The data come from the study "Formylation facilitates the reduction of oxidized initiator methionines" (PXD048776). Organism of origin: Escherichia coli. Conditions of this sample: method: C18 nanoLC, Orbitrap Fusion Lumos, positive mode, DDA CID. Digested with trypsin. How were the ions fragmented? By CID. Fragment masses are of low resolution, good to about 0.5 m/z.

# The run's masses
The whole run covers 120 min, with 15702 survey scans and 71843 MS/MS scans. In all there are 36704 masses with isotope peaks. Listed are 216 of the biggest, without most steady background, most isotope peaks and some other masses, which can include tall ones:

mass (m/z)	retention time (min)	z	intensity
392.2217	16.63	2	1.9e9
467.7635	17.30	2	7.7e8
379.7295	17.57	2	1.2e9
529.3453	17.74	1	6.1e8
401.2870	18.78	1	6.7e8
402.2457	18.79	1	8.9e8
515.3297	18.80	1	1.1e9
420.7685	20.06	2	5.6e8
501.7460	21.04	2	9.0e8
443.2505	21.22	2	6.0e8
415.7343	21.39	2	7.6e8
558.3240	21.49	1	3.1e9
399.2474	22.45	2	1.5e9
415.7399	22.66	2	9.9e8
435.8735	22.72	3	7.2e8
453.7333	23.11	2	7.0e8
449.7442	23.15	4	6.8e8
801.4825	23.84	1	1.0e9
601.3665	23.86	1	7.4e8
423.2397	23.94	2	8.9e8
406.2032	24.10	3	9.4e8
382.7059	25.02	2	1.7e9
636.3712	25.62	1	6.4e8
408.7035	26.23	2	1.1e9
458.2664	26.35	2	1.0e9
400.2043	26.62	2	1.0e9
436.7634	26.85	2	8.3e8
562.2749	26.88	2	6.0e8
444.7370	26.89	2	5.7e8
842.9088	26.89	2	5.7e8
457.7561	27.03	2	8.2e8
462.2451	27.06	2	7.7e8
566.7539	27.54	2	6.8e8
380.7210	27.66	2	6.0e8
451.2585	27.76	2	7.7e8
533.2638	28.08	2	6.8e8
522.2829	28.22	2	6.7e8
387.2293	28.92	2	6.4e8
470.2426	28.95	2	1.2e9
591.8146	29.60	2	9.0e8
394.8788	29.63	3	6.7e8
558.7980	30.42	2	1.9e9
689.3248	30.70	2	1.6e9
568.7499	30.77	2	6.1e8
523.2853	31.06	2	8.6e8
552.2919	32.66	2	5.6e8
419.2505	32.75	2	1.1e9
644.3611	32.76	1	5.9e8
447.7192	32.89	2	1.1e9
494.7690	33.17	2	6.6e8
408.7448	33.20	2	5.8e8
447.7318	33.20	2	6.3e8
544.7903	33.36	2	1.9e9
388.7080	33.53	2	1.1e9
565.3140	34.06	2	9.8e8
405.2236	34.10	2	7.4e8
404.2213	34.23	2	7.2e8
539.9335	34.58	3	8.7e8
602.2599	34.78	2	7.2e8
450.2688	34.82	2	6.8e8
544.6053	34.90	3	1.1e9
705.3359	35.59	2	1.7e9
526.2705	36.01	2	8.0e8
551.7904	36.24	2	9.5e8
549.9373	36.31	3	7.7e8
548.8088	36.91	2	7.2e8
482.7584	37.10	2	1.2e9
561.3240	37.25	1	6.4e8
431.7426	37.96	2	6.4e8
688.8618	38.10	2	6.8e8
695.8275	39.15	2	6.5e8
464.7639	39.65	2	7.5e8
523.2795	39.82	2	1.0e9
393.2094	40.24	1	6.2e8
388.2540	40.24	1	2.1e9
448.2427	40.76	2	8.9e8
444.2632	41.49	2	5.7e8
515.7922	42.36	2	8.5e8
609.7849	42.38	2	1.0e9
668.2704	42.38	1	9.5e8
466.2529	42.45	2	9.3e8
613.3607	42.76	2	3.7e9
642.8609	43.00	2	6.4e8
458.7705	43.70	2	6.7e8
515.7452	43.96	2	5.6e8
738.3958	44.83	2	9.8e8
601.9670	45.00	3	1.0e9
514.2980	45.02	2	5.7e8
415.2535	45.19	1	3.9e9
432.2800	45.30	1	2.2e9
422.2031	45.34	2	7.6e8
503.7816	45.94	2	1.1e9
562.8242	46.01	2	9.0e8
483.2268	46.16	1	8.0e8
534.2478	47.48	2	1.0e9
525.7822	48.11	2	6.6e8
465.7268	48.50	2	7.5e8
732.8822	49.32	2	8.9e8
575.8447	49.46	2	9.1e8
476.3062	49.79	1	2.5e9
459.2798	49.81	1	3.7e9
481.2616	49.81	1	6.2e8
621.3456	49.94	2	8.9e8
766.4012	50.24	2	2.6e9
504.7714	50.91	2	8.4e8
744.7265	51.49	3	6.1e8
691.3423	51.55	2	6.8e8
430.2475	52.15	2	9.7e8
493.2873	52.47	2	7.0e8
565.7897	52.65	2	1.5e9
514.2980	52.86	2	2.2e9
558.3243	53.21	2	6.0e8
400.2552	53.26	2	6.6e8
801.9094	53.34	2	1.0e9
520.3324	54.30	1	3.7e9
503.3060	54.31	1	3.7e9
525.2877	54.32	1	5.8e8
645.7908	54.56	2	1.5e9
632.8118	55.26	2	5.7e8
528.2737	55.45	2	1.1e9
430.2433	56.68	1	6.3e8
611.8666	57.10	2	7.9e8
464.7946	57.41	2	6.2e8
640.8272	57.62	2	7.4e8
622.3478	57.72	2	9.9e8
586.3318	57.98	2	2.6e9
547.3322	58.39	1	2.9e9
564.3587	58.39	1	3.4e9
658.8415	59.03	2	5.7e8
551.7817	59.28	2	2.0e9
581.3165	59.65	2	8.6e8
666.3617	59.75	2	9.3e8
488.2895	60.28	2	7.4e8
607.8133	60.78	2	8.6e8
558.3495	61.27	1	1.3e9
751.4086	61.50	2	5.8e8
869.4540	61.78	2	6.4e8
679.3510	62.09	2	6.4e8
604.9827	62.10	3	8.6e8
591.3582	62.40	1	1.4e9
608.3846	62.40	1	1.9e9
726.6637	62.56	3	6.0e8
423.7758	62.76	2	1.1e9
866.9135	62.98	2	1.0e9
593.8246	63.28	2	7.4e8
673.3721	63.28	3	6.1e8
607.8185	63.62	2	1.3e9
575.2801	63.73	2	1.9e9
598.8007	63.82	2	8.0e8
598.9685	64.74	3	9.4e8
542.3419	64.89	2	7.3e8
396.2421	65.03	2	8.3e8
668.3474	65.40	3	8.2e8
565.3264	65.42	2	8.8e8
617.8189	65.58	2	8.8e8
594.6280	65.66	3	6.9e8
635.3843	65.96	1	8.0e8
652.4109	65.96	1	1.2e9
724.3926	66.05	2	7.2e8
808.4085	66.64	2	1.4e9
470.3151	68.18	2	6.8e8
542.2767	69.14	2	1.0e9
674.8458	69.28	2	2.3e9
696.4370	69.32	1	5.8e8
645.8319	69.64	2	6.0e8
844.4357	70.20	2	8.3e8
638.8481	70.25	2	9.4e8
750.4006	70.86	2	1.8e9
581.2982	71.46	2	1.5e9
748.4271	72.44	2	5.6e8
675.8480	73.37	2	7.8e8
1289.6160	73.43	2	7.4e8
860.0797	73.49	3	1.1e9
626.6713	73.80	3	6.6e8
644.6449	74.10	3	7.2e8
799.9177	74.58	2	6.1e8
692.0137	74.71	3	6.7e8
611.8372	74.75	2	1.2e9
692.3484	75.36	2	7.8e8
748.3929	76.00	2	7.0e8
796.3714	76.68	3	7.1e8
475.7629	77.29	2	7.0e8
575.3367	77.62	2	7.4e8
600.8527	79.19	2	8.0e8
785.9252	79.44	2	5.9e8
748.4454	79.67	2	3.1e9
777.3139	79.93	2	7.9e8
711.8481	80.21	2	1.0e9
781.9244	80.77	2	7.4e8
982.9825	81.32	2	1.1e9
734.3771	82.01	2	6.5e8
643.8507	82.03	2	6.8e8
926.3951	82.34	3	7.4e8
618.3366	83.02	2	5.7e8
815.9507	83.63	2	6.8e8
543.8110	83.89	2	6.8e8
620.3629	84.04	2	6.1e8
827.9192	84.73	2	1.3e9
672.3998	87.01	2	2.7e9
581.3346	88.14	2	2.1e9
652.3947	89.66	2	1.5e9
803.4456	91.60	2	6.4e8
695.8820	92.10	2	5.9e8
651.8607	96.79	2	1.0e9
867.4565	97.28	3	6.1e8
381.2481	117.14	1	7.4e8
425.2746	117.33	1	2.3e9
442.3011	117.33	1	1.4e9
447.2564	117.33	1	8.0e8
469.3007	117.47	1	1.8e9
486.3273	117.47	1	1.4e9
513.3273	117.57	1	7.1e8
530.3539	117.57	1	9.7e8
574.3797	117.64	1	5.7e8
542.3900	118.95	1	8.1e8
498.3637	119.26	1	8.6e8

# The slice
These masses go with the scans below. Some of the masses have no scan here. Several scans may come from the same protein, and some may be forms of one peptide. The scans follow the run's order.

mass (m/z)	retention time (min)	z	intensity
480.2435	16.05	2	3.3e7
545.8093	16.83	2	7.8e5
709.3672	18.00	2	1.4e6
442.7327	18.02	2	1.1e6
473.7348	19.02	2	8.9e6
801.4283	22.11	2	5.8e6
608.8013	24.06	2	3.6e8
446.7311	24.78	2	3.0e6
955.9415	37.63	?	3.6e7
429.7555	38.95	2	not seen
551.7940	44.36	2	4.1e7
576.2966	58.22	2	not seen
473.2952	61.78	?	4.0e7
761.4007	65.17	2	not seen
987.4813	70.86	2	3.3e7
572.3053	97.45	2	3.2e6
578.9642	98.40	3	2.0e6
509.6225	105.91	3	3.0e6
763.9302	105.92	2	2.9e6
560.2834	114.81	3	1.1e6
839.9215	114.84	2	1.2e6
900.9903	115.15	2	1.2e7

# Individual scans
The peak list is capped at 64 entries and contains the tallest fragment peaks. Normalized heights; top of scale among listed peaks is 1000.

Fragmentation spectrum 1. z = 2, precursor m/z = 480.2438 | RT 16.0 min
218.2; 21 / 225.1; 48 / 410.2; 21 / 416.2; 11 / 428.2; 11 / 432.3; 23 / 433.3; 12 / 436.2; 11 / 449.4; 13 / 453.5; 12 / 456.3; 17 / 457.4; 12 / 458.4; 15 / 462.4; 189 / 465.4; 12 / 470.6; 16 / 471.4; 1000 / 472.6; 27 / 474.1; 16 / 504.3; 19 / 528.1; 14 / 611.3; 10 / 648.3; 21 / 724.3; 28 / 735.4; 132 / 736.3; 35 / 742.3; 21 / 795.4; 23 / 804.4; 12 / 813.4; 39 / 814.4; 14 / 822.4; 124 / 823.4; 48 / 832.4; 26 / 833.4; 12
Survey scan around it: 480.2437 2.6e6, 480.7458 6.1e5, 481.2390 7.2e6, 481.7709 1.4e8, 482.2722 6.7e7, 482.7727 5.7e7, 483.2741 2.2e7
Possible sequences:
  HSSSETIAK (confidence 99%)
Assignments: 218.2 is y2; 225.1 is b2; 432.3 is y4; 471.4 is parent-H2O++; 648.3 is y6; 724.3 is b7-H2O; 735.4 is y7; 736.3 is y7 13C; 742.3 is b7; 795.4 is b8-H2O; 813.4 is b8; 814.4 is b8 13C; 822.4 is y8; 823.4 is y8 13C

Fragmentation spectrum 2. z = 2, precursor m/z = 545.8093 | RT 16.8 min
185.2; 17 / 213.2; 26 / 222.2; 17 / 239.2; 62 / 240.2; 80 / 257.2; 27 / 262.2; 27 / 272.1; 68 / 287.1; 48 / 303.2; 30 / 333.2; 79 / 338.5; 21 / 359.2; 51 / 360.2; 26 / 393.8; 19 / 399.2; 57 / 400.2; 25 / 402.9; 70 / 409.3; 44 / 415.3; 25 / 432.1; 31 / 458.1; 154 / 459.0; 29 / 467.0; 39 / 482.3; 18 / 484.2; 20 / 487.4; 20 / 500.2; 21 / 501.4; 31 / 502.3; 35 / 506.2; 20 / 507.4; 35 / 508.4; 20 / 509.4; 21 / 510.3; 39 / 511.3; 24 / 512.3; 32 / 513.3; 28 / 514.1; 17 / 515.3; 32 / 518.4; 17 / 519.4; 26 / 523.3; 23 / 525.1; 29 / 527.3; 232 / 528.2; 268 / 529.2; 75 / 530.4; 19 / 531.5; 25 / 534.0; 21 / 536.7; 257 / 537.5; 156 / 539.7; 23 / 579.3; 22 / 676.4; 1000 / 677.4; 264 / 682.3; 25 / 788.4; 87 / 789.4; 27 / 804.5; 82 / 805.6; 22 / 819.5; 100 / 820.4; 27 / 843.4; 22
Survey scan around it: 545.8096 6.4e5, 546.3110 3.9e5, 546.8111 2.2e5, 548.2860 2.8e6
Possible sequences:
  SAQKPGLHPR (confidence 99%)
Assignments: 272.1 is y2; 287.1 is b3; 409.3 is y3; 415.3 is b4; 512.3 is b5; 536.7 is parent-H2O++; 579.3 is y5; 676.4 is y6; 677.4 is y6 13C; 682.3 is b7; 804.5 is y7; 805.6 is y7 13C; 819.5 is b8; 820.4 is b8 13C

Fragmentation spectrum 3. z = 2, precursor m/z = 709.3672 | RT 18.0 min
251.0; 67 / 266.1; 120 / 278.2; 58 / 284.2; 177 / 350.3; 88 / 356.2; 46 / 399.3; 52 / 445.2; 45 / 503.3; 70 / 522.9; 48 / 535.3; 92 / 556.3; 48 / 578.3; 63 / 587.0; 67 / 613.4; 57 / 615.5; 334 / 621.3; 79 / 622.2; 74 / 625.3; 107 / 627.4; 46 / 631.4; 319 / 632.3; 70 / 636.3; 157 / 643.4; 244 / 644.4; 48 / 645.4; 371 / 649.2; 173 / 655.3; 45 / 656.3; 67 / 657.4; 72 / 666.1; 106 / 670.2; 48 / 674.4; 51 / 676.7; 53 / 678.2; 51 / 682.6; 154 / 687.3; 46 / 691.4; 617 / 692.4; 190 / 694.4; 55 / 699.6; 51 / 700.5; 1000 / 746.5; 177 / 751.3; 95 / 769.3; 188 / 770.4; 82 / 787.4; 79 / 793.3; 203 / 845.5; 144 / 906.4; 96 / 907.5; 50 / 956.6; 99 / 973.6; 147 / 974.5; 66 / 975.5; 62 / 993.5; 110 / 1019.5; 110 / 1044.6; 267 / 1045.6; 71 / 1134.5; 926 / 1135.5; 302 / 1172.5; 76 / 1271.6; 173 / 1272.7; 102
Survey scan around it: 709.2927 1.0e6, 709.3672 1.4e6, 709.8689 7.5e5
Possible sequences:
  STGQAQVDKEQVK (confidence 99%)
Assignments: 356.2 is b4-H2O; 445.2 is b5; 503.3 is y4; 556.3 is b6-NH3; 613.4 is y5-H2O; 615.5 is y11++; 631.4 is y5; 632.3 is y5 13C; 636.3 is b12++; 655.3 is b7-NH3; 666.1 is y12++; 700.5 is parent-H2O++; 746.5 is y6; 769.3 is b8-H2O; 787.4 is b8; 845.5 is y7; 956.6 is y8-NH3; 973.6 is y8; 974.5 is y8 13C; 1044.6 is y9; 1045.6 is y9 13C; 1271.6 is b12; 1272.7 is b12 13C

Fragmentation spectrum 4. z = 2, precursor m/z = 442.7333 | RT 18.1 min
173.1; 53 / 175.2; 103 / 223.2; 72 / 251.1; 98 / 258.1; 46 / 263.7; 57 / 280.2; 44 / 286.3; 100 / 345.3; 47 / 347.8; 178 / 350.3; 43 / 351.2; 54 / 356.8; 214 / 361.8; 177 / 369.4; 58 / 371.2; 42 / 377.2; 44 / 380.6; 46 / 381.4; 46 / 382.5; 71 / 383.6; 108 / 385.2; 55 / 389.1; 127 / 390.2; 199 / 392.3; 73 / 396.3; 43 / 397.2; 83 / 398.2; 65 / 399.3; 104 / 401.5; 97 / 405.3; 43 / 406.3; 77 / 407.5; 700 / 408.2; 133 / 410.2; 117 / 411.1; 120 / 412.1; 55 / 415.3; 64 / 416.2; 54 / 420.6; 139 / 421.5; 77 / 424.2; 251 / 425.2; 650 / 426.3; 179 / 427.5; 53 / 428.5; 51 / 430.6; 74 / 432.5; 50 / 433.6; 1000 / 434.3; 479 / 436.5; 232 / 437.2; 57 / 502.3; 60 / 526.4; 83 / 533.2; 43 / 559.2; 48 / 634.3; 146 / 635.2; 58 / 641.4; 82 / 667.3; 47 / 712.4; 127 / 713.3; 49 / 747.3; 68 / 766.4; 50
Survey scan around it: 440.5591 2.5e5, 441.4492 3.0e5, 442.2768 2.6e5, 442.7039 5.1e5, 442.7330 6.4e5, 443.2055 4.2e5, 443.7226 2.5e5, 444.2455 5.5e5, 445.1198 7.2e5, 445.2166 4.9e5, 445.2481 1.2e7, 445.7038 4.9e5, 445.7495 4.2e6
Possible sequences:
  TAADHLTR (confidence 99%)
Assignments: 173.1 is b2; 175.2 is y1; 258.1 is y2-H2O; 356.8 is y6++; 371.2 is y3-H2O; 389.1 is y3; 433.6 is parent-H2O++; 526.4 is y4; 641.4 is y5; 712.4 is y6; 713.3 is y6 13C; 766.4 is y7-NH3

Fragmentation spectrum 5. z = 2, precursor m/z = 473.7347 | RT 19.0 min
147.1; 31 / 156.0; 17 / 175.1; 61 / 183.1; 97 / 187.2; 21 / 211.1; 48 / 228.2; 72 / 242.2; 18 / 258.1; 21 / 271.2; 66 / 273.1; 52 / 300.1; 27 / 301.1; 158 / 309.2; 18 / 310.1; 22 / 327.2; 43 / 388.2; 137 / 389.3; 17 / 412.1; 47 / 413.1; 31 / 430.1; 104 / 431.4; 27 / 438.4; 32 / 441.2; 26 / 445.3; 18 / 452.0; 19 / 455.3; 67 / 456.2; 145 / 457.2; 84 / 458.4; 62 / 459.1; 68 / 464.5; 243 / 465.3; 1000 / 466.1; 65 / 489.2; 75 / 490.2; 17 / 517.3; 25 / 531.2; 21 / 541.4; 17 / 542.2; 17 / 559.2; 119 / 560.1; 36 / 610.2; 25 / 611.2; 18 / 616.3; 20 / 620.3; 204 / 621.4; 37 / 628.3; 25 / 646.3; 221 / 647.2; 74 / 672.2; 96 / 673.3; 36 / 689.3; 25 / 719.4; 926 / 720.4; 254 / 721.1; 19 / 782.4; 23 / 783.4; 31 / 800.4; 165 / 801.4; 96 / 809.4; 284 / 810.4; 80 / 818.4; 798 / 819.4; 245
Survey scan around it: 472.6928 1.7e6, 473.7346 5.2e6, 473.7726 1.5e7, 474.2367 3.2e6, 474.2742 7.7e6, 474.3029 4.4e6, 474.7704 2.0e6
Possible sequences:
  HYEELQK (confidence 99%)
Assignments: 147.1 is y1; 258.1 is y2-NH3; 273.1 is a2; 301.1 is b2; 388.2 is y3; 389.3 is y3 13C; 412.1 is b3-H2O; 430.1 is b3; 464.5 is parent-H2O++; 517.3 is y4; 531.2 is a4; 559.2 is b4; 560.1 is b4 13C; 628.3 is y5-H2O; 646.3 is y5; 647.2 is y5 13C; 672.2 is b5; 673.3 is b5 13C; 782.4 is b6-H2O; 783.4 is b6-NH3; 800.4 is b6; 801.4 is b6 13C; 809.4 is y6; 810.4 is y6 13C

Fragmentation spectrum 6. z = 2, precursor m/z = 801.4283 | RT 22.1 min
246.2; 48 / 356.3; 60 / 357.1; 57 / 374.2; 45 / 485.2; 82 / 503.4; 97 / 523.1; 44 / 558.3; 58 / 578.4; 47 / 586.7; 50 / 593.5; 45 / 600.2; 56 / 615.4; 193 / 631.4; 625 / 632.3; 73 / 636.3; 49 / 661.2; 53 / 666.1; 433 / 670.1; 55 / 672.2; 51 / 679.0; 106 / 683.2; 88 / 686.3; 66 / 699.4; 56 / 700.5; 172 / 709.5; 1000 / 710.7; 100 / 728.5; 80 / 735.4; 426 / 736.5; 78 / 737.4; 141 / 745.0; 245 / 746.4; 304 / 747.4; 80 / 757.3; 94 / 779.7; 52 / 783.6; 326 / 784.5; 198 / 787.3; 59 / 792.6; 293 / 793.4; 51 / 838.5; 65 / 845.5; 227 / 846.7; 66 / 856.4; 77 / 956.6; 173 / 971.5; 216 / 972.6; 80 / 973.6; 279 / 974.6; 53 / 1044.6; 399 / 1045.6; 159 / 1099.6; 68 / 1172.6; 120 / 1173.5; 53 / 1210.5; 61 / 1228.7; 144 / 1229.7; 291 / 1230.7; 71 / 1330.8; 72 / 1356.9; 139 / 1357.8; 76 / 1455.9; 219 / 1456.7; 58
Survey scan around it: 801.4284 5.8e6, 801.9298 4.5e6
Relative to scan 3, this peptide measures about 184.12 Da heavier. Shared peaks include that scan's y4, y5, y6, y7, y8, y9, y11++ and y12++. Shifted by that mass: scan 3's b8 to 971.5 (b10 here), b12 to 1455.9 (b14 here).
Possible sequences:
  IASTGQAQVDKEQVK (confidence 99%)
Assignments: 246.2 is y2; 374.2 is y3; 485.2 is y4-H2O; 503.4 is y4; 558.3 is b6; 615.4 is y11++; 631.4 is y5; 632.3 is y5 13C; 666.1 is y12++; 679.0 is b13++; 700.5 is y13-H2O++; 709.5 is y13++; 745.0 is y14++; 746.4 is y6; 747.4 is y6 13C; 757.3 is b8; 792.6 is parent-H2O++; 838.5 is b9-H2O; 845.5 is y7; 846.7 is y7 13C; 856.4 is b9; 956.6 is y8-NH3; 971.5 is b10; 972.6 is b10 13C; 973.6 is y8; 974.6 is y8 13C; 1044.6 is y9; 1045.6 is y9 13C; 1099.6 is b11; 1172.6 is y10; 1173.5 is y10 13C; 1228.7 is b12; 1229.7 is y11; 1230.7 is y11 13C; 1330.8 is y12; 1356.9 is b13; 1357.8 is b13 13C; 1455.9 is b14; 1456.7 is b14 13C

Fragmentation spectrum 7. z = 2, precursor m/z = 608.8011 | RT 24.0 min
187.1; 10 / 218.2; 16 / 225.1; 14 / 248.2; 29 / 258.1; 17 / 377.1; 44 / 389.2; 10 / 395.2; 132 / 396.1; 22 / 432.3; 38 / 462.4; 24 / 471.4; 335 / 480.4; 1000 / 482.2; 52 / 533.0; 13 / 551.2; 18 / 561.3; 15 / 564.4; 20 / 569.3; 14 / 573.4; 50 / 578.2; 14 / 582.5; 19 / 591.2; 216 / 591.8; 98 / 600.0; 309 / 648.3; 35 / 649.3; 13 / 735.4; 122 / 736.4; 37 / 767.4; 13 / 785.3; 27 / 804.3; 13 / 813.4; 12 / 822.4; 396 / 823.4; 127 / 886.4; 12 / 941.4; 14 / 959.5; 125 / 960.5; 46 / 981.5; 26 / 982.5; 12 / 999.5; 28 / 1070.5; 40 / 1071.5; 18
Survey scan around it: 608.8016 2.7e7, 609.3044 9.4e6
Against scan 1, this peptide measures about 257.11 Da heavier. Shared peaks include that scan's y2, y4, y6, y7 and y8. Shifted by that mass: that scan's b2 to 482.2 (b4 here), b7 to 999.5 (b9 here), b8 to 1070.5 (b10 here).
Possible sequences:
  AWHSSSETIAK (confidence 99%)
Assignments: 218.2 is y2; 377.1 is b3-H2O; 395.2 is b3; 396.1 is b3 13C; 432.3 is y4; 471.4 is y9-H2O++; 480.4 is y9++; 482.2 is b4; 551.2 is b5-H2O; 564.4 is y10-H2O++; 569.3 is b5; 573.4 is y10++; 600.0 is parent-H2O++; 648.3 is y6; 649.3 is y6 13C; 735.4 is y7; 736.4 is y7 13C; 785.3 is b7; 822.4 is y8; 823.4 is y8 13C; 959.5 is y9; 960.5 is y9 13C; 981.5 is b9-H2O; 982.5 is b9-H2O 13C; 999.5 is b9; 1070.5 is b10; 1071.5 is b10 13C

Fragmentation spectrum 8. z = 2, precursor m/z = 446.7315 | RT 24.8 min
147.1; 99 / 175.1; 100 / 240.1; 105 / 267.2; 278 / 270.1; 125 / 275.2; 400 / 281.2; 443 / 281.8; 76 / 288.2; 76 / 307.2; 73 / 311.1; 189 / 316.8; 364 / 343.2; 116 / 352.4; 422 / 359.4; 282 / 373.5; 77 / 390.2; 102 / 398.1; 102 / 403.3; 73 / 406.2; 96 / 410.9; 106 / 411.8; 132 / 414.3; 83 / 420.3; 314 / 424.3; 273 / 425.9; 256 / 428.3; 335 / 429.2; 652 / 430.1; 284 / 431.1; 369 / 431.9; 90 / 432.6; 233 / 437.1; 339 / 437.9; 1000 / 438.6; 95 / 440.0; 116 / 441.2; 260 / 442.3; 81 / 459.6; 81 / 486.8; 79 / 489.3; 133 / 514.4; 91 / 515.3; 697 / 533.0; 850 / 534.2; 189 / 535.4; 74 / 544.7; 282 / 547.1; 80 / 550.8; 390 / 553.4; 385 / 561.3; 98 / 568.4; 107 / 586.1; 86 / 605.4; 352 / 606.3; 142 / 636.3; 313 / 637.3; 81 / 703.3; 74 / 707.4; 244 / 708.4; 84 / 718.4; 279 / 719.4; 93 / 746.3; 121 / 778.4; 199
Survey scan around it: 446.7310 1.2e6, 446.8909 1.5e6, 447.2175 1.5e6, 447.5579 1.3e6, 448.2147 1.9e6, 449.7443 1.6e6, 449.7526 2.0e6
Possible sequences:
  SSLAQVC(+57.02)K (confidence 99%)
Assignments: 147.1 is y1 or a2; 175.1 is b2; 270.1 is b3-H2O; 288.2 is b3; 307.2 is y2; 403.3 is y7++; 406.2 is y3; 437.9 is parent-H2O++; 534.2 is y4; 535.4 is y4 13C; 568.4 is b6-H2O; 605.4 is y5; 606.3 is y5 13C; 718.4 is y6; 719.4 is y6 13C; 746.3 is b7

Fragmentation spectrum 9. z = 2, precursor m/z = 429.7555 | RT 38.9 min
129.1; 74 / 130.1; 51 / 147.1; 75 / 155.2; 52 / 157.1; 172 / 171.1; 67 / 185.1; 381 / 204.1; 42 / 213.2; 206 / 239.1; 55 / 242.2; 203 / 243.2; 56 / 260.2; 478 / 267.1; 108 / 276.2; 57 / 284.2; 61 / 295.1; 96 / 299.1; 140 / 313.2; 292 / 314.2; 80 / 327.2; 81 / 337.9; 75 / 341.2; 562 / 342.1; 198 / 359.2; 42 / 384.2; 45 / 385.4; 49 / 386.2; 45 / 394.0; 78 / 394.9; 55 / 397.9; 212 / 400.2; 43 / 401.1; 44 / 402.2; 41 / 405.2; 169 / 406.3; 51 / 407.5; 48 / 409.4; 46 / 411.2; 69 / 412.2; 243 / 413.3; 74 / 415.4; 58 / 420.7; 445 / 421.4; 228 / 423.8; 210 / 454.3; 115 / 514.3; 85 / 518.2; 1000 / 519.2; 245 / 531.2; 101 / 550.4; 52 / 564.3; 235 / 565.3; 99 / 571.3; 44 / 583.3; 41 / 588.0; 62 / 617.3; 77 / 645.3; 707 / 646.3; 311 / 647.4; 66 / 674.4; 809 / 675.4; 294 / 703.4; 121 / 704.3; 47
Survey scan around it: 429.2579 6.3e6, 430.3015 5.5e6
Possible sequences:
  ALGVIETR (confidence 99%)
Assignments: 157.1 is a2 or y1-H2O; 185.1 is b2; 242.2 is b3; 276.2 is y2; 313.2 is a4; 341.2 is b4; 405.2 is y3; 406.3 is y3 13C; 420.7 is parent-H2O++; 454.3 is b5; 518.2 is y4; 519.2 is y4 13C; 583.3 is b6; 617.3 is y5; 674.4 is y6; 675.4 is y6 13C

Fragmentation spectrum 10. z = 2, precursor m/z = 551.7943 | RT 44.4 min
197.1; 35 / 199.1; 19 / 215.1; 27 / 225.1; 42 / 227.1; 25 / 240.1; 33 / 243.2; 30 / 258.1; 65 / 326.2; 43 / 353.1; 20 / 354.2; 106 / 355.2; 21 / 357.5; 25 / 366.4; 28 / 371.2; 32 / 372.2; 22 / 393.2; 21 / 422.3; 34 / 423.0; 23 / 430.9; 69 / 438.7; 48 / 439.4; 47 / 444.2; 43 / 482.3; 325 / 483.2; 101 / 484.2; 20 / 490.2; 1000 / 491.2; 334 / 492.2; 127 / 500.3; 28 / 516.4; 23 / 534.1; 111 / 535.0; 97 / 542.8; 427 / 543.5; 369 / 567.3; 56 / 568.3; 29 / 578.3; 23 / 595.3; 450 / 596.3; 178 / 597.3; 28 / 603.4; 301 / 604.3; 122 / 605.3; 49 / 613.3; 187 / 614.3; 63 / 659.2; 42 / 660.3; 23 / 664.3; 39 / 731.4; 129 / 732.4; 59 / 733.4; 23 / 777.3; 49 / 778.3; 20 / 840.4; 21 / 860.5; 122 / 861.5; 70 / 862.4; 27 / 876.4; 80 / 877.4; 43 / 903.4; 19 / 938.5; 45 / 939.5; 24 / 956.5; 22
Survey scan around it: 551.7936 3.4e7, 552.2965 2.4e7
Possible sequences:
  EIEQLPM(+15.99)VK (confidence 99%)
Assignments: 215.1 is a2; 225.1 is b2-H2O; 243.2 is b2; 354.2 is b3-H2O; 393.2 is y3; 482.3 is b4-H2O; 490.2 is y4; 491.2 is y4 13C; 500.3 is b4; 542.8 is parent-H2O++; 595.3 is b5-H2O; 603.4 is y5; 604.3 is y5 13C; 613.3 is b5; 614.3 is b5 13C; 731.4 is y6; 732.4 is y6 13C; 840.4 is b7-NH3; 860.5 is y7; 861.5 is y7 13C; 938.5 is b8-H2O; 956.5 is b8

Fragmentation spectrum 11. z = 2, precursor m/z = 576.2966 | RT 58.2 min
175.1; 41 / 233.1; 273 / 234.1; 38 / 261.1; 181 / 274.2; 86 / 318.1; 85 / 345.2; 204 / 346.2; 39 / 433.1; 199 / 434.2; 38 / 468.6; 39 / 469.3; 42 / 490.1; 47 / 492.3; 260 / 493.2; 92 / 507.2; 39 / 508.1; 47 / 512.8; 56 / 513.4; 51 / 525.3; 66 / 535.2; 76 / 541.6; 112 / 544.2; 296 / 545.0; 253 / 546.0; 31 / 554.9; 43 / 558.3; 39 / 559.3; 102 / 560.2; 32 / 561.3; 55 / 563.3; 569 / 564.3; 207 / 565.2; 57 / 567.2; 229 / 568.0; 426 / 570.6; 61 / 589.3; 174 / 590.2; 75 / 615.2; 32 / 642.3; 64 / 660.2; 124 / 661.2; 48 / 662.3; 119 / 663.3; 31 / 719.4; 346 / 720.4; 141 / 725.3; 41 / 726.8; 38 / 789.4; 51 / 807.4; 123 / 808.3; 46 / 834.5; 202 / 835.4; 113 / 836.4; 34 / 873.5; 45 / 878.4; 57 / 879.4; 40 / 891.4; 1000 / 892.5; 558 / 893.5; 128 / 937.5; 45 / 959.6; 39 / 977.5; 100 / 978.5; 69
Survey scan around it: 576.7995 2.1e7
Possible sequences:
  M(+15.99)IGDGVAFAVR (confidence 99%)
Assignments: 175.1 is y1; 233.1 is a2; 261.1 is b2; 274.2 is y2; 318.1 is b3; 345.2 is y3; 433.1 is b4; 434.2 is b4 13C; 490.1 is b5; 492.3 is y4; 493.2 is y4 13C; 561.3 is a6; 563.3 is y5; 564.3 is y5 13C; 567.2 is parent-H2O++; 589.3 is b6; 590.2 is b6 13C; 642.3 is b7-H2O; 660.2 is b7; 661.2 is b7 13C; 662.3 is y6; 663.3 is y6 13C; 719.4 is y7; 720.4 is y7 13C; 789.4 is b8-H2O; 807.4 is b8; 808.3 is b8 13C; 834.5 is y8; 835.4 is y8 13C; 873.5 is y9-H2O; 878.4 is b9; 879.4 is b9 13C; 891.4 is y9; 892.5 is y9 13C; 959.6 is b10-H2O; 977.5 is b10; 978.5 is b10 13C

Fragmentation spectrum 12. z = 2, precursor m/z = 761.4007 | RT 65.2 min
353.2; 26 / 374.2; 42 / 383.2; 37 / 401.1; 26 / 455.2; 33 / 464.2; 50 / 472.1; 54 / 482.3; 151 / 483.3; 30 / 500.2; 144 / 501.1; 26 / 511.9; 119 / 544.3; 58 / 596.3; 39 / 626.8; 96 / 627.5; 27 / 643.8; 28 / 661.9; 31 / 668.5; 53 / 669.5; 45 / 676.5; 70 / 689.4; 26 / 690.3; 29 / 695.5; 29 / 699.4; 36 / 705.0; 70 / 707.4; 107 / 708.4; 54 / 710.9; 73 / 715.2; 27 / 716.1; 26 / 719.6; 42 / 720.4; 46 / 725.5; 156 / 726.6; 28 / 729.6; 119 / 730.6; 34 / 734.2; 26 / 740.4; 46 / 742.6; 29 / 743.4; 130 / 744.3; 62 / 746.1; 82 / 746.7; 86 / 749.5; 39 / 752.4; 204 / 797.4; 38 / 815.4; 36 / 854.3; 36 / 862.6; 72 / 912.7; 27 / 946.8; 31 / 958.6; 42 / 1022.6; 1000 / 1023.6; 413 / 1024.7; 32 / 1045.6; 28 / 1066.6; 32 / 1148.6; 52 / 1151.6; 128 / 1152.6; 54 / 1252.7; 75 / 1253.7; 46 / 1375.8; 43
Possible sequences:
  LGVTEPAM(+15.99)YGINLK (confidence 99%)
Assignments: 353.2 is b4-H2O; 374.2 is y3; 482.3 is b5-H2O; 500.2 is b5; 501.1 is b5 13C; 511.9 is y9++; 544.3 is y5; 626.8 is y11++; 668.5 is b7; 676.5 is y12++; 689.4 is y6-H2O; 705.0 is y13++; 707.4 is y6; 708.4 is y6 13C; 752.4 is parent-H2O++; 797.4 is b8-H2O; 815.4 is b8; 1022.6 is y9; 1023.6 is y9 13C; 1148.6 is b11; 1151.6 is y10; 1152.6 is y10 13C; 1252.7 is y11; 1253.7 is y11 13C; 1375.8 is b13

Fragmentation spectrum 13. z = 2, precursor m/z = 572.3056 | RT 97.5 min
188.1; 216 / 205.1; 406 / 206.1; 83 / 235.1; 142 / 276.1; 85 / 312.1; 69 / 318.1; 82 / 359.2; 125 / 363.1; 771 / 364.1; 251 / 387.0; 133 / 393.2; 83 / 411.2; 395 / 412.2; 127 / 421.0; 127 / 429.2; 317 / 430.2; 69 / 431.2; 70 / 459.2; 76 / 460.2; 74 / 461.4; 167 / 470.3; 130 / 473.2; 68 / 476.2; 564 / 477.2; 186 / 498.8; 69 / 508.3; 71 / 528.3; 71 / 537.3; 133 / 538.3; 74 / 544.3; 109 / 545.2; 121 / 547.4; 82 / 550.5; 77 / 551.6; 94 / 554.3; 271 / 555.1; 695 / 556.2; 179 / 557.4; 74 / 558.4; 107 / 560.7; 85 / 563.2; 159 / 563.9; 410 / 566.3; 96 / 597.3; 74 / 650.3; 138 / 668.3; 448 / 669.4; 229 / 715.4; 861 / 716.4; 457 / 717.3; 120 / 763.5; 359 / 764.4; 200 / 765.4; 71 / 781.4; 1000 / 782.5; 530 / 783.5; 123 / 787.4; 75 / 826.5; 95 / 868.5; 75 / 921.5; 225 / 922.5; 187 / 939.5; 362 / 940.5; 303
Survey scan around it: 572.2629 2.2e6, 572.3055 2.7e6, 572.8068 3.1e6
Possible sequences:
  EISVPAAISAW (confidence 99%)
Assignments: 188.1 is y1-NH3; 205.1 is y1; 276.1 is y2; 312.1 is b3-H2O; 363.1 is y3; 364.1 is y3 13C; 411.2 is b4-H2O; 412.2 is b4-H2O 13C; 429.2 is b4; 430.2 is b4 13C; 459.2 is y4-NH3; 476.2 is y4; 477.2 is y4 13C; 508.3 is b5-H2O; 547.4 is y5; 563.2 is parent-H2O++; 597.3 is b6; 650.3 is b7-H2O; 668.3 is b7; 669.4 is b7 13C; 715.4 is y7; 716.4 is y7 13C; 781.4 is b8; 782.5 is b8 13C; 868.5 is b9; 921.5 is b10-H2O; 939.5 is b10

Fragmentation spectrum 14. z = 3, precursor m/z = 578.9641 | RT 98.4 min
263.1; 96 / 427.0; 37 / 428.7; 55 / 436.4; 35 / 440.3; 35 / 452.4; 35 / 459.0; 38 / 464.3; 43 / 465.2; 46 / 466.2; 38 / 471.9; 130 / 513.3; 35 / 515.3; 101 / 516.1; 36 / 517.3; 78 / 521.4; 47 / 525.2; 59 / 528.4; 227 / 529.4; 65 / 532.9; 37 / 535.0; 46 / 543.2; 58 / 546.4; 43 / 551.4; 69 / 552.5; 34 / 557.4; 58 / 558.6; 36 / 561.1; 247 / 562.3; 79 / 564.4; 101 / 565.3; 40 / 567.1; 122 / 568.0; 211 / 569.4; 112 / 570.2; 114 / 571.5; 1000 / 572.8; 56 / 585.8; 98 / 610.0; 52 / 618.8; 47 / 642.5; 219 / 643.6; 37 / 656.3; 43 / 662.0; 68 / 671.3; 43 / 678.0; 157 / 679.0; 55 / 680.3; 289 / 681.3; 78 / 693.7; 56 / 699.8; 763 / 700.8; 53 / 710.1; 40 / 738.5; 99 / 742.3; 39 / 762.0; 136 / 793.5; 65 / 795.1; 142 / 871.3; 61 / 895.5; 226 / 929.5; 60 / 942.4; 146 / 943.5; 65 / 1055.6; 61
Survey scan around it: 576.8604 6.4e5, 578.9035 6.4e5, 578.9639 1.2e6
Possible sequences:
  VIEDDVAEALYQELK (confidence 90%)
Assignments: 471.9 is b9++; 517.3 is y4; 528.4 is b10++; 532.9 is y9++; 671.3 is b6; 680.3 is y5; 681.3 is y5 13C; 738.5 is b13++; 742.3 is b7; 762.0 is y13++; 793.5 is y6; 795.1 is b14++; 871.3 is b8; 942.4 is b9; 943.5 is b9 13C; 1055.6 is b10

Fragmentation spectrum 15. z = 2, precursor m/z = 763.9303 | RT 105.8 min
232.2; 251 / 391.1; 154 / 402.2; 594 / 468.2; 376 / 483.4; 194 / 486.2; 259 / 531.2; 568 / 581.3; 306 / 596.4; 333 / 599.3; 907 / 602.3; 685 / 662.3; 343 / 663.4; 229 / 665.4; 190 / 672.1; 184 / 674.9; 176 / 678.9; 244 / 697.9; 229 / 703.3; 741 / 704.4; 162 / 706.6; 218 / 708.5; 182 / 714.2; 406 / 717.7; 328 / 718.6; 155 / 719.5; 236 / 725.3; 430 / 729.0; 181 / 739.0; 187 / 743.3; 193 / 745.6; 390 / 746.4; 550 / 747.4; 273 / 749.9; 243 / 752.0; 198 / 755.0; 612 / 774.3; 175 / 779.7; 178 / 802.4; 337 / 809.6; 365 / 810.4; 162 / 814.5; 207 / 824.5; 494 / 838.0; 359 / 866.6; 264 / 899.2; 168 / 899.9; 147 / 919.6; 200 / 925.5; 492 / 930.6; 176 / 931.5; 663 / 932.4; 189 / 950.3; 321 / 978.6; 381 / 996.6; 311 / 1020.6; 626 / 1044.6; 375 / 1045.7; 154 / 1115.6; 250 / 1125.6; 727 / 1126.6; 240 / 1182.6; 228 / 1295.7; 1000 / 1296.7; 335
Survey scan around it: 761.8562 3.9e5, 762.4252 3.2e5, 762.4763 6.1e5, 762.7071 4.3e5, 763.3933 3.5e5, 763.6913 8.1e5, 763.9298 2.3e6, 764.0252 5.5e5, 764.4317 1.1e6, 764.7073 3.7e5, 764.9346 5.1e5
Possible sequences:
  GIIQAIEVTAEGIGR (confidence 99%)
Assignments: 232.2 is y2; 402.2 is y4; 483.4 is b5; 531.2 is y5; 596.4 is b6; 602.3 is y6; 678.9 is y13++; 703.3 is y7; 704.4 is y7 13C; 725.3 is b7; 755.0 is parent-H2O++; 802.4 is y8; 824.5 is b8; 925.5 is b9; 931.5 is y9; 932.4 is y9 13C; 978.6 is b10-H2O; 996.6 is b10; 1044.6 is y10; 1045.7 is y10 13C; 1115.6 is y11; 1125.6 is b11; 1126.6 is b11 13C; 1182.6 is b12; 1295.7 is b13; 1296.7 is b13 13C

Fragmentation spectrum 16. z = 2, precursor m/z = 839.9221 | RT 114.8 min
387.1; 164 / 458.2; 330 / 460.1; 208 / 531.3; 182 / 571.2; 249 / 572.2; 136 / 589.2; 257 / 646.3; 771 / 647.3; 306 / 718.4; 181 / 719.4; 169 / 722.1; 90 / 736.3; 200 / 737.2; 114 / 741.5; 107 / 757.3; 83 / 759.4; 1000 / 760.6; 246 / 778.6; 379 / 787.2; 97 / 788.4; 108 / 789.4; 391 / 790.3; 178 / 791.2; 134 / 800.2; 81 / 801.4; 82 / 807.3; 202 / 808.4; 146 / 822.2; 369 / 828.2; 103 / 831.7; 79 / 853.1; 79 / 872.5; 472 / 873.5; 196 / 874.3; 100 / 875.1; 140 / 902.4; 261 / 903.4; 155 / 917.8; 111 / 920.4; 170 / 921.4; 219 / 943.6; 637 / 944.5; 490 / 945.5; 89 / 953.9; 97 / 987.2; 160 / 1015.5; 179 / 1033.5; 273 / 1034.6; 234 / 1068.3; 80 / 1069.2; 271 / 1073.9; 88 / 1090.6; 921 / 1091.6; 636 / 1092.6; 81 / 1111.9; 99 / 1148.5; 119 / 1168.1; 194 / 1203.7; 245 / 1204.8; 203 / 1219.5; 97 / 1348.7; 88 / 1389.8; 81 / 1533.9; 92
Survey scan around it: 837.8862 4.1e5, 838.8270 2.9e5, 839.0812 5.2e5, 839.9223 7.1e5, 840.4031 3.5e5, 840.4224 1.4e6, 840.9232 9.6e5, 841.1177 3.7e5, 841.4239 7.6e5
Possible sequences:
  EC(+57.02)DALFALLDAELAK (confidence 99%)
Assignments: 387.1 is b3-H2O; 458.2 is b4-H2O; 460.1 is y4; 531.3 is y5; 571.2 is b5-H2O; 589.2 is b5; 646.3 is y6; 647.3 is y6 13C; 718.4 is b6-H2O; 736.3 is b6; 737.2 is b6 13C; 759.4 is y7; 789.4 is b7-H2O; 790.3 is b7-H2O 13C; 807.3 is b7; 831.7 is parent-NH3++; 872.5 is y8; 873.5 is y8 13C; 902.4 is b8-H2O; 903.4 is b8-H2O 13C; 920.4 is b8; 943.6 is y9; 944.5 is y9 13C; 1015.5 is b9-H2O; 1033.5 is b9; 1090.6 is y10; 1091.6 is y10 13C; 1148.5 is b10; 1203.7 is y11; 1204.8 is y11 13C; 1219.5 is b11; 1348.7 is b12; 1389.8 is y13

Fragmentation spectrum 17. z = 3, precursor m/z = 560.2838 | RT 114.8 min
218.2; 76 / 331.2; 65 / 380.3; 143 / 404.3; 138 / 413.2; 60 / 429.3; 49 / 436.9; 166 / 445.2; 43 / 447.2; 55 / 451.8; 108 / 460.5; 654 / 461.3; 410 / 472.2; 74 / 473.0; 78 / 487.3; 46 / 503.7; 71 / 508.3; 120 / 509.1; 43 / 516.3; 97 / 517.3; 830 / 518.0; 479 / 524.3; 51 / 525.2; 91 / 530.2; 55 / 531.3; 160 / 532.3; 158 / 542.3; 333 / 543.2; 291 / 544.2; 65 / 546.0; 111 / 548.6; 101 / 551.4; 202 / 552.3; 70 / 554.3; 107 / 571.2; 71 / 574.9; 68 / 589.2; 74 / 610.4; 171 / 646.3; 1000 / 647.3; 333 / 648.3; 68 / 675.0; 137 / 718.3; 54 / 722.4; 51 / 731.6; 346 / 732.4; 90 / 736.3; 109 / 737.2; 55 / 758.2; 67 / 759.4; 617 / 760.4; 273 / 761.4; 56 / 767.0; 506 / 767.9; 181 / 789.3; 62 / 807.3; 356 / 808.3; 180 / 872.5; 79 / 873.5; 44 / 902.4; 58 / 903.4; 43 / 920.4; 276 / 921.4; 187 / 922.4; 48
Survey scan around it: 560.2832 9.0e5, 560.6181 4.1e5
The same neutral mass as scan 16, in a different charge state and at about the same time. Shared peaks include that scan's b5, b6, b7, b8, y5, y6, y7 and y8.
Possible sequences:
  EC(+57.02)DALFALLDAELAK (confidence 99%)
Assignments: 218.2 is y2; 331.2 is y3; 380.3 is y7++; 404.3 is b7++; 436.9 is y8++; 451.8 is b8-H2O++; 460.5 is b8++; 472.2 is y9++; 508.3 is b9-H2O++; 517.3 is b9++; 531.3 is y5; 546.0 is y10++; 554.3 is parent-H2O+++; 571.2 is b5-H2O; 574.9 is b10++; 589.2 is b5; 610.4 is b11++; 646.3 is y6; 647.3 is y6 13C; 675.0 is b12++; 718.3 is b6-H2O; 722.4 is b13-H2O++; 731.6 is b13++; 736.3 is b6; 737.2 is b6 13C; 759.4 is y7; 760.4 is y7 13C; 767.0 is b14++; 789.3 is b7-H2O; 807.3 is b7; 808.3 is b7 13C; 872.5 is y8; 873.5 is y8 13C; 902.4 is b8-H2O; 903.4 is b8-H2O 13C; 920.4 is b8; 921.4 is b8 13C

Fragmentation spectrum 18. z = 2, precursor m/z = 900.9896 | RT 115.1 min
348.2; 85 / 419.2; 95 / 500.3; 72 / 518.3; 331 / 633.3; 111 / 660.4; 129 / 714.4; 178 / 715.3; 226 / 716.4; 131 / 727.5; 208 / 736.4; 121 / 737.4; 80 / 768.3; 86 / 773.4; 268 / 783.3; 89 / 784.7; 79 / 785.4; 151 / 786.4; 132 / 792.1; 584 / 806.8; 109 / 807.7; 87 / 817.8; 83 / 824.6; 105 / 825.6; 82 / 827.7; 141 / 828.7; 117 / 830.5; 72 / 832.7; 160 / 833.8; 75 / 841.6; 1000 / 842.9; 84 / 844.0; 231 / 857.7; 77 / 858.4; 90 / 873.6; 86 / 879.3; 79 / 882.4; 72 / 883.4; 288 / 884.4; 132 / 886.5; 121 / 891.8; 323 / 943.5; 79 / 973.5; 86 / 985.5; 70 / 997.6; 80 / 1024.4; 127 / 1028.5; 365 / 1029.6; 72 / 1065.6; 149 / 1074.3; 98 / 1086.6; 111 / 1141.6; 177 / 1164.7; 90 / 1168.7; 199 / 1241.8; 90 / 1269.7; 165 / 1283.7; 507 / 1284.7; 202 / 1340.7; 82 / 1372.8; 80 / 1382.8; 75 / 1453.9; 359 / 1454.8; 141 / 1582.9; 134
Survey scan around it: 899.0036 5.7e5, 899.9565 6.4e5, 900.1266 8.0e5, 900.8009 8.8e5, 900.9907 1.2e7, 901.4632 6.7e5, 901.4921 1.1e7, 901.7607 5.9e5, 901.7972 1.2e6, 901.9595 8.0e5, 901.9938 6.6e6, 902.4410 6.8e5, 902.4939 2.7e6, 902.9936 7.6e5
Possible sequences:
  ATFVVDPQGIIQAIEVT (confidence 99%)
Assignments: 348.2 is y3; 419.2 is b4; 500.3 is b5-H2O; 518.3 is b5; 633.3 is b6; 660.4 is y6; 773.4 is y7; 830.5 is a8; 858.4 is b8; 886.5 is y8; 891.8 is parent-H2O++; 943.5 is y9; 1028.5 is b10; 1029.6 is b10 13C; 1141.6 is b11; 1168.7 is y11; 1269.7 is b12; 1283.7 is y12; 1284.7 is y12 13C; 1340.7 is b13; 1382.8 is y13; 1453.9 is b14; 1454.8 is b14 13C; 1582.9 is b15

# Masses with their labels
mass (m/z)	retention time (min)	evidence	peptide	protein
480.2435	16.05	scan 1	HSSSETIAK	ahpC
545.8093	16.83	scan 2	SAQKPGLHPR	rlmF
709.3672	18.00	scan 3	STGQAQVDKEQVK	treB
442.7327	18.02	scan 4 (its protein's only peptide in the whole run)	TAADHLTR	feaB (rests on one peptide)
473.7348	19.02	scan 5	HYEELQK	ahpC
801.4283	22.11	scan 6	IASTGQAQVDKEQVK	treB
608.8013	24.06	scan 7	AWHSSSETIAK	ahpC
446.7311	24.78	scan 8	SSLAQVC(+57.02)K	gsk
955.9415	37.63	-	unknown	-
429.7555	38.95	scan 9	ALGVIETR	treB
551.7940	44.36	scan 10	EIEQLPM(+15.99)VK	treB
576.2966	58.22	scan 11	M(+15.99)IGDGVAFAVR	treB
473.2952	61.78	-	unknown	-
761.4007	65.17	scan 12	LGVTEPAM(+15.99)YGINLK	treB
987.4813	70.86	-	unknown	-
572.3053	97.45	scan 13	EISVPAAISAW	treB
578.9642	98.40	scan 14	VIEDDVAEALYQELK	gsk
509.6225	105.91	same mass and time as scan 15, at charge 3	GIIQAIEVTAEGIGR	ahpC
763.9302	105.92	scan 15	GIIQAIEVTAEGIGR	ahpC
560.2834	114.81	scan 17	EC(+57.02)DALFALLDAELAK	gstB
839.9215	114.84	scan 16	EC(+57.02)DALFALLDAELAK	gstB
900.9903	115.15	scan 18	ATFVVDPQGIIQAIEVT	ahpC

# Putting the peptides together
- Scans 1, 5, 7, 15 and 18: 5 peptides of Alkyl hydroperoxide reductase C (ahpC, P0AE10). These scans cover residues 57-63, 81-91 and 121-143 of its 187 residues.
- Scans 3, 6, 9, 10, 11, 12 and 13: 7 peptides of PTS system trehalose-specific EIIBC component (treB, P36672). These scans cover residues 47-55, 80-94, 241-248, 284-294 and 370-394 of its 473 residues.
- Scans 8 and 14: 2 peptides of Guanosine-inosine kinase (gsk, P0AEW8). These scans cover residues 67-81 and 392-399 of its 434 residues.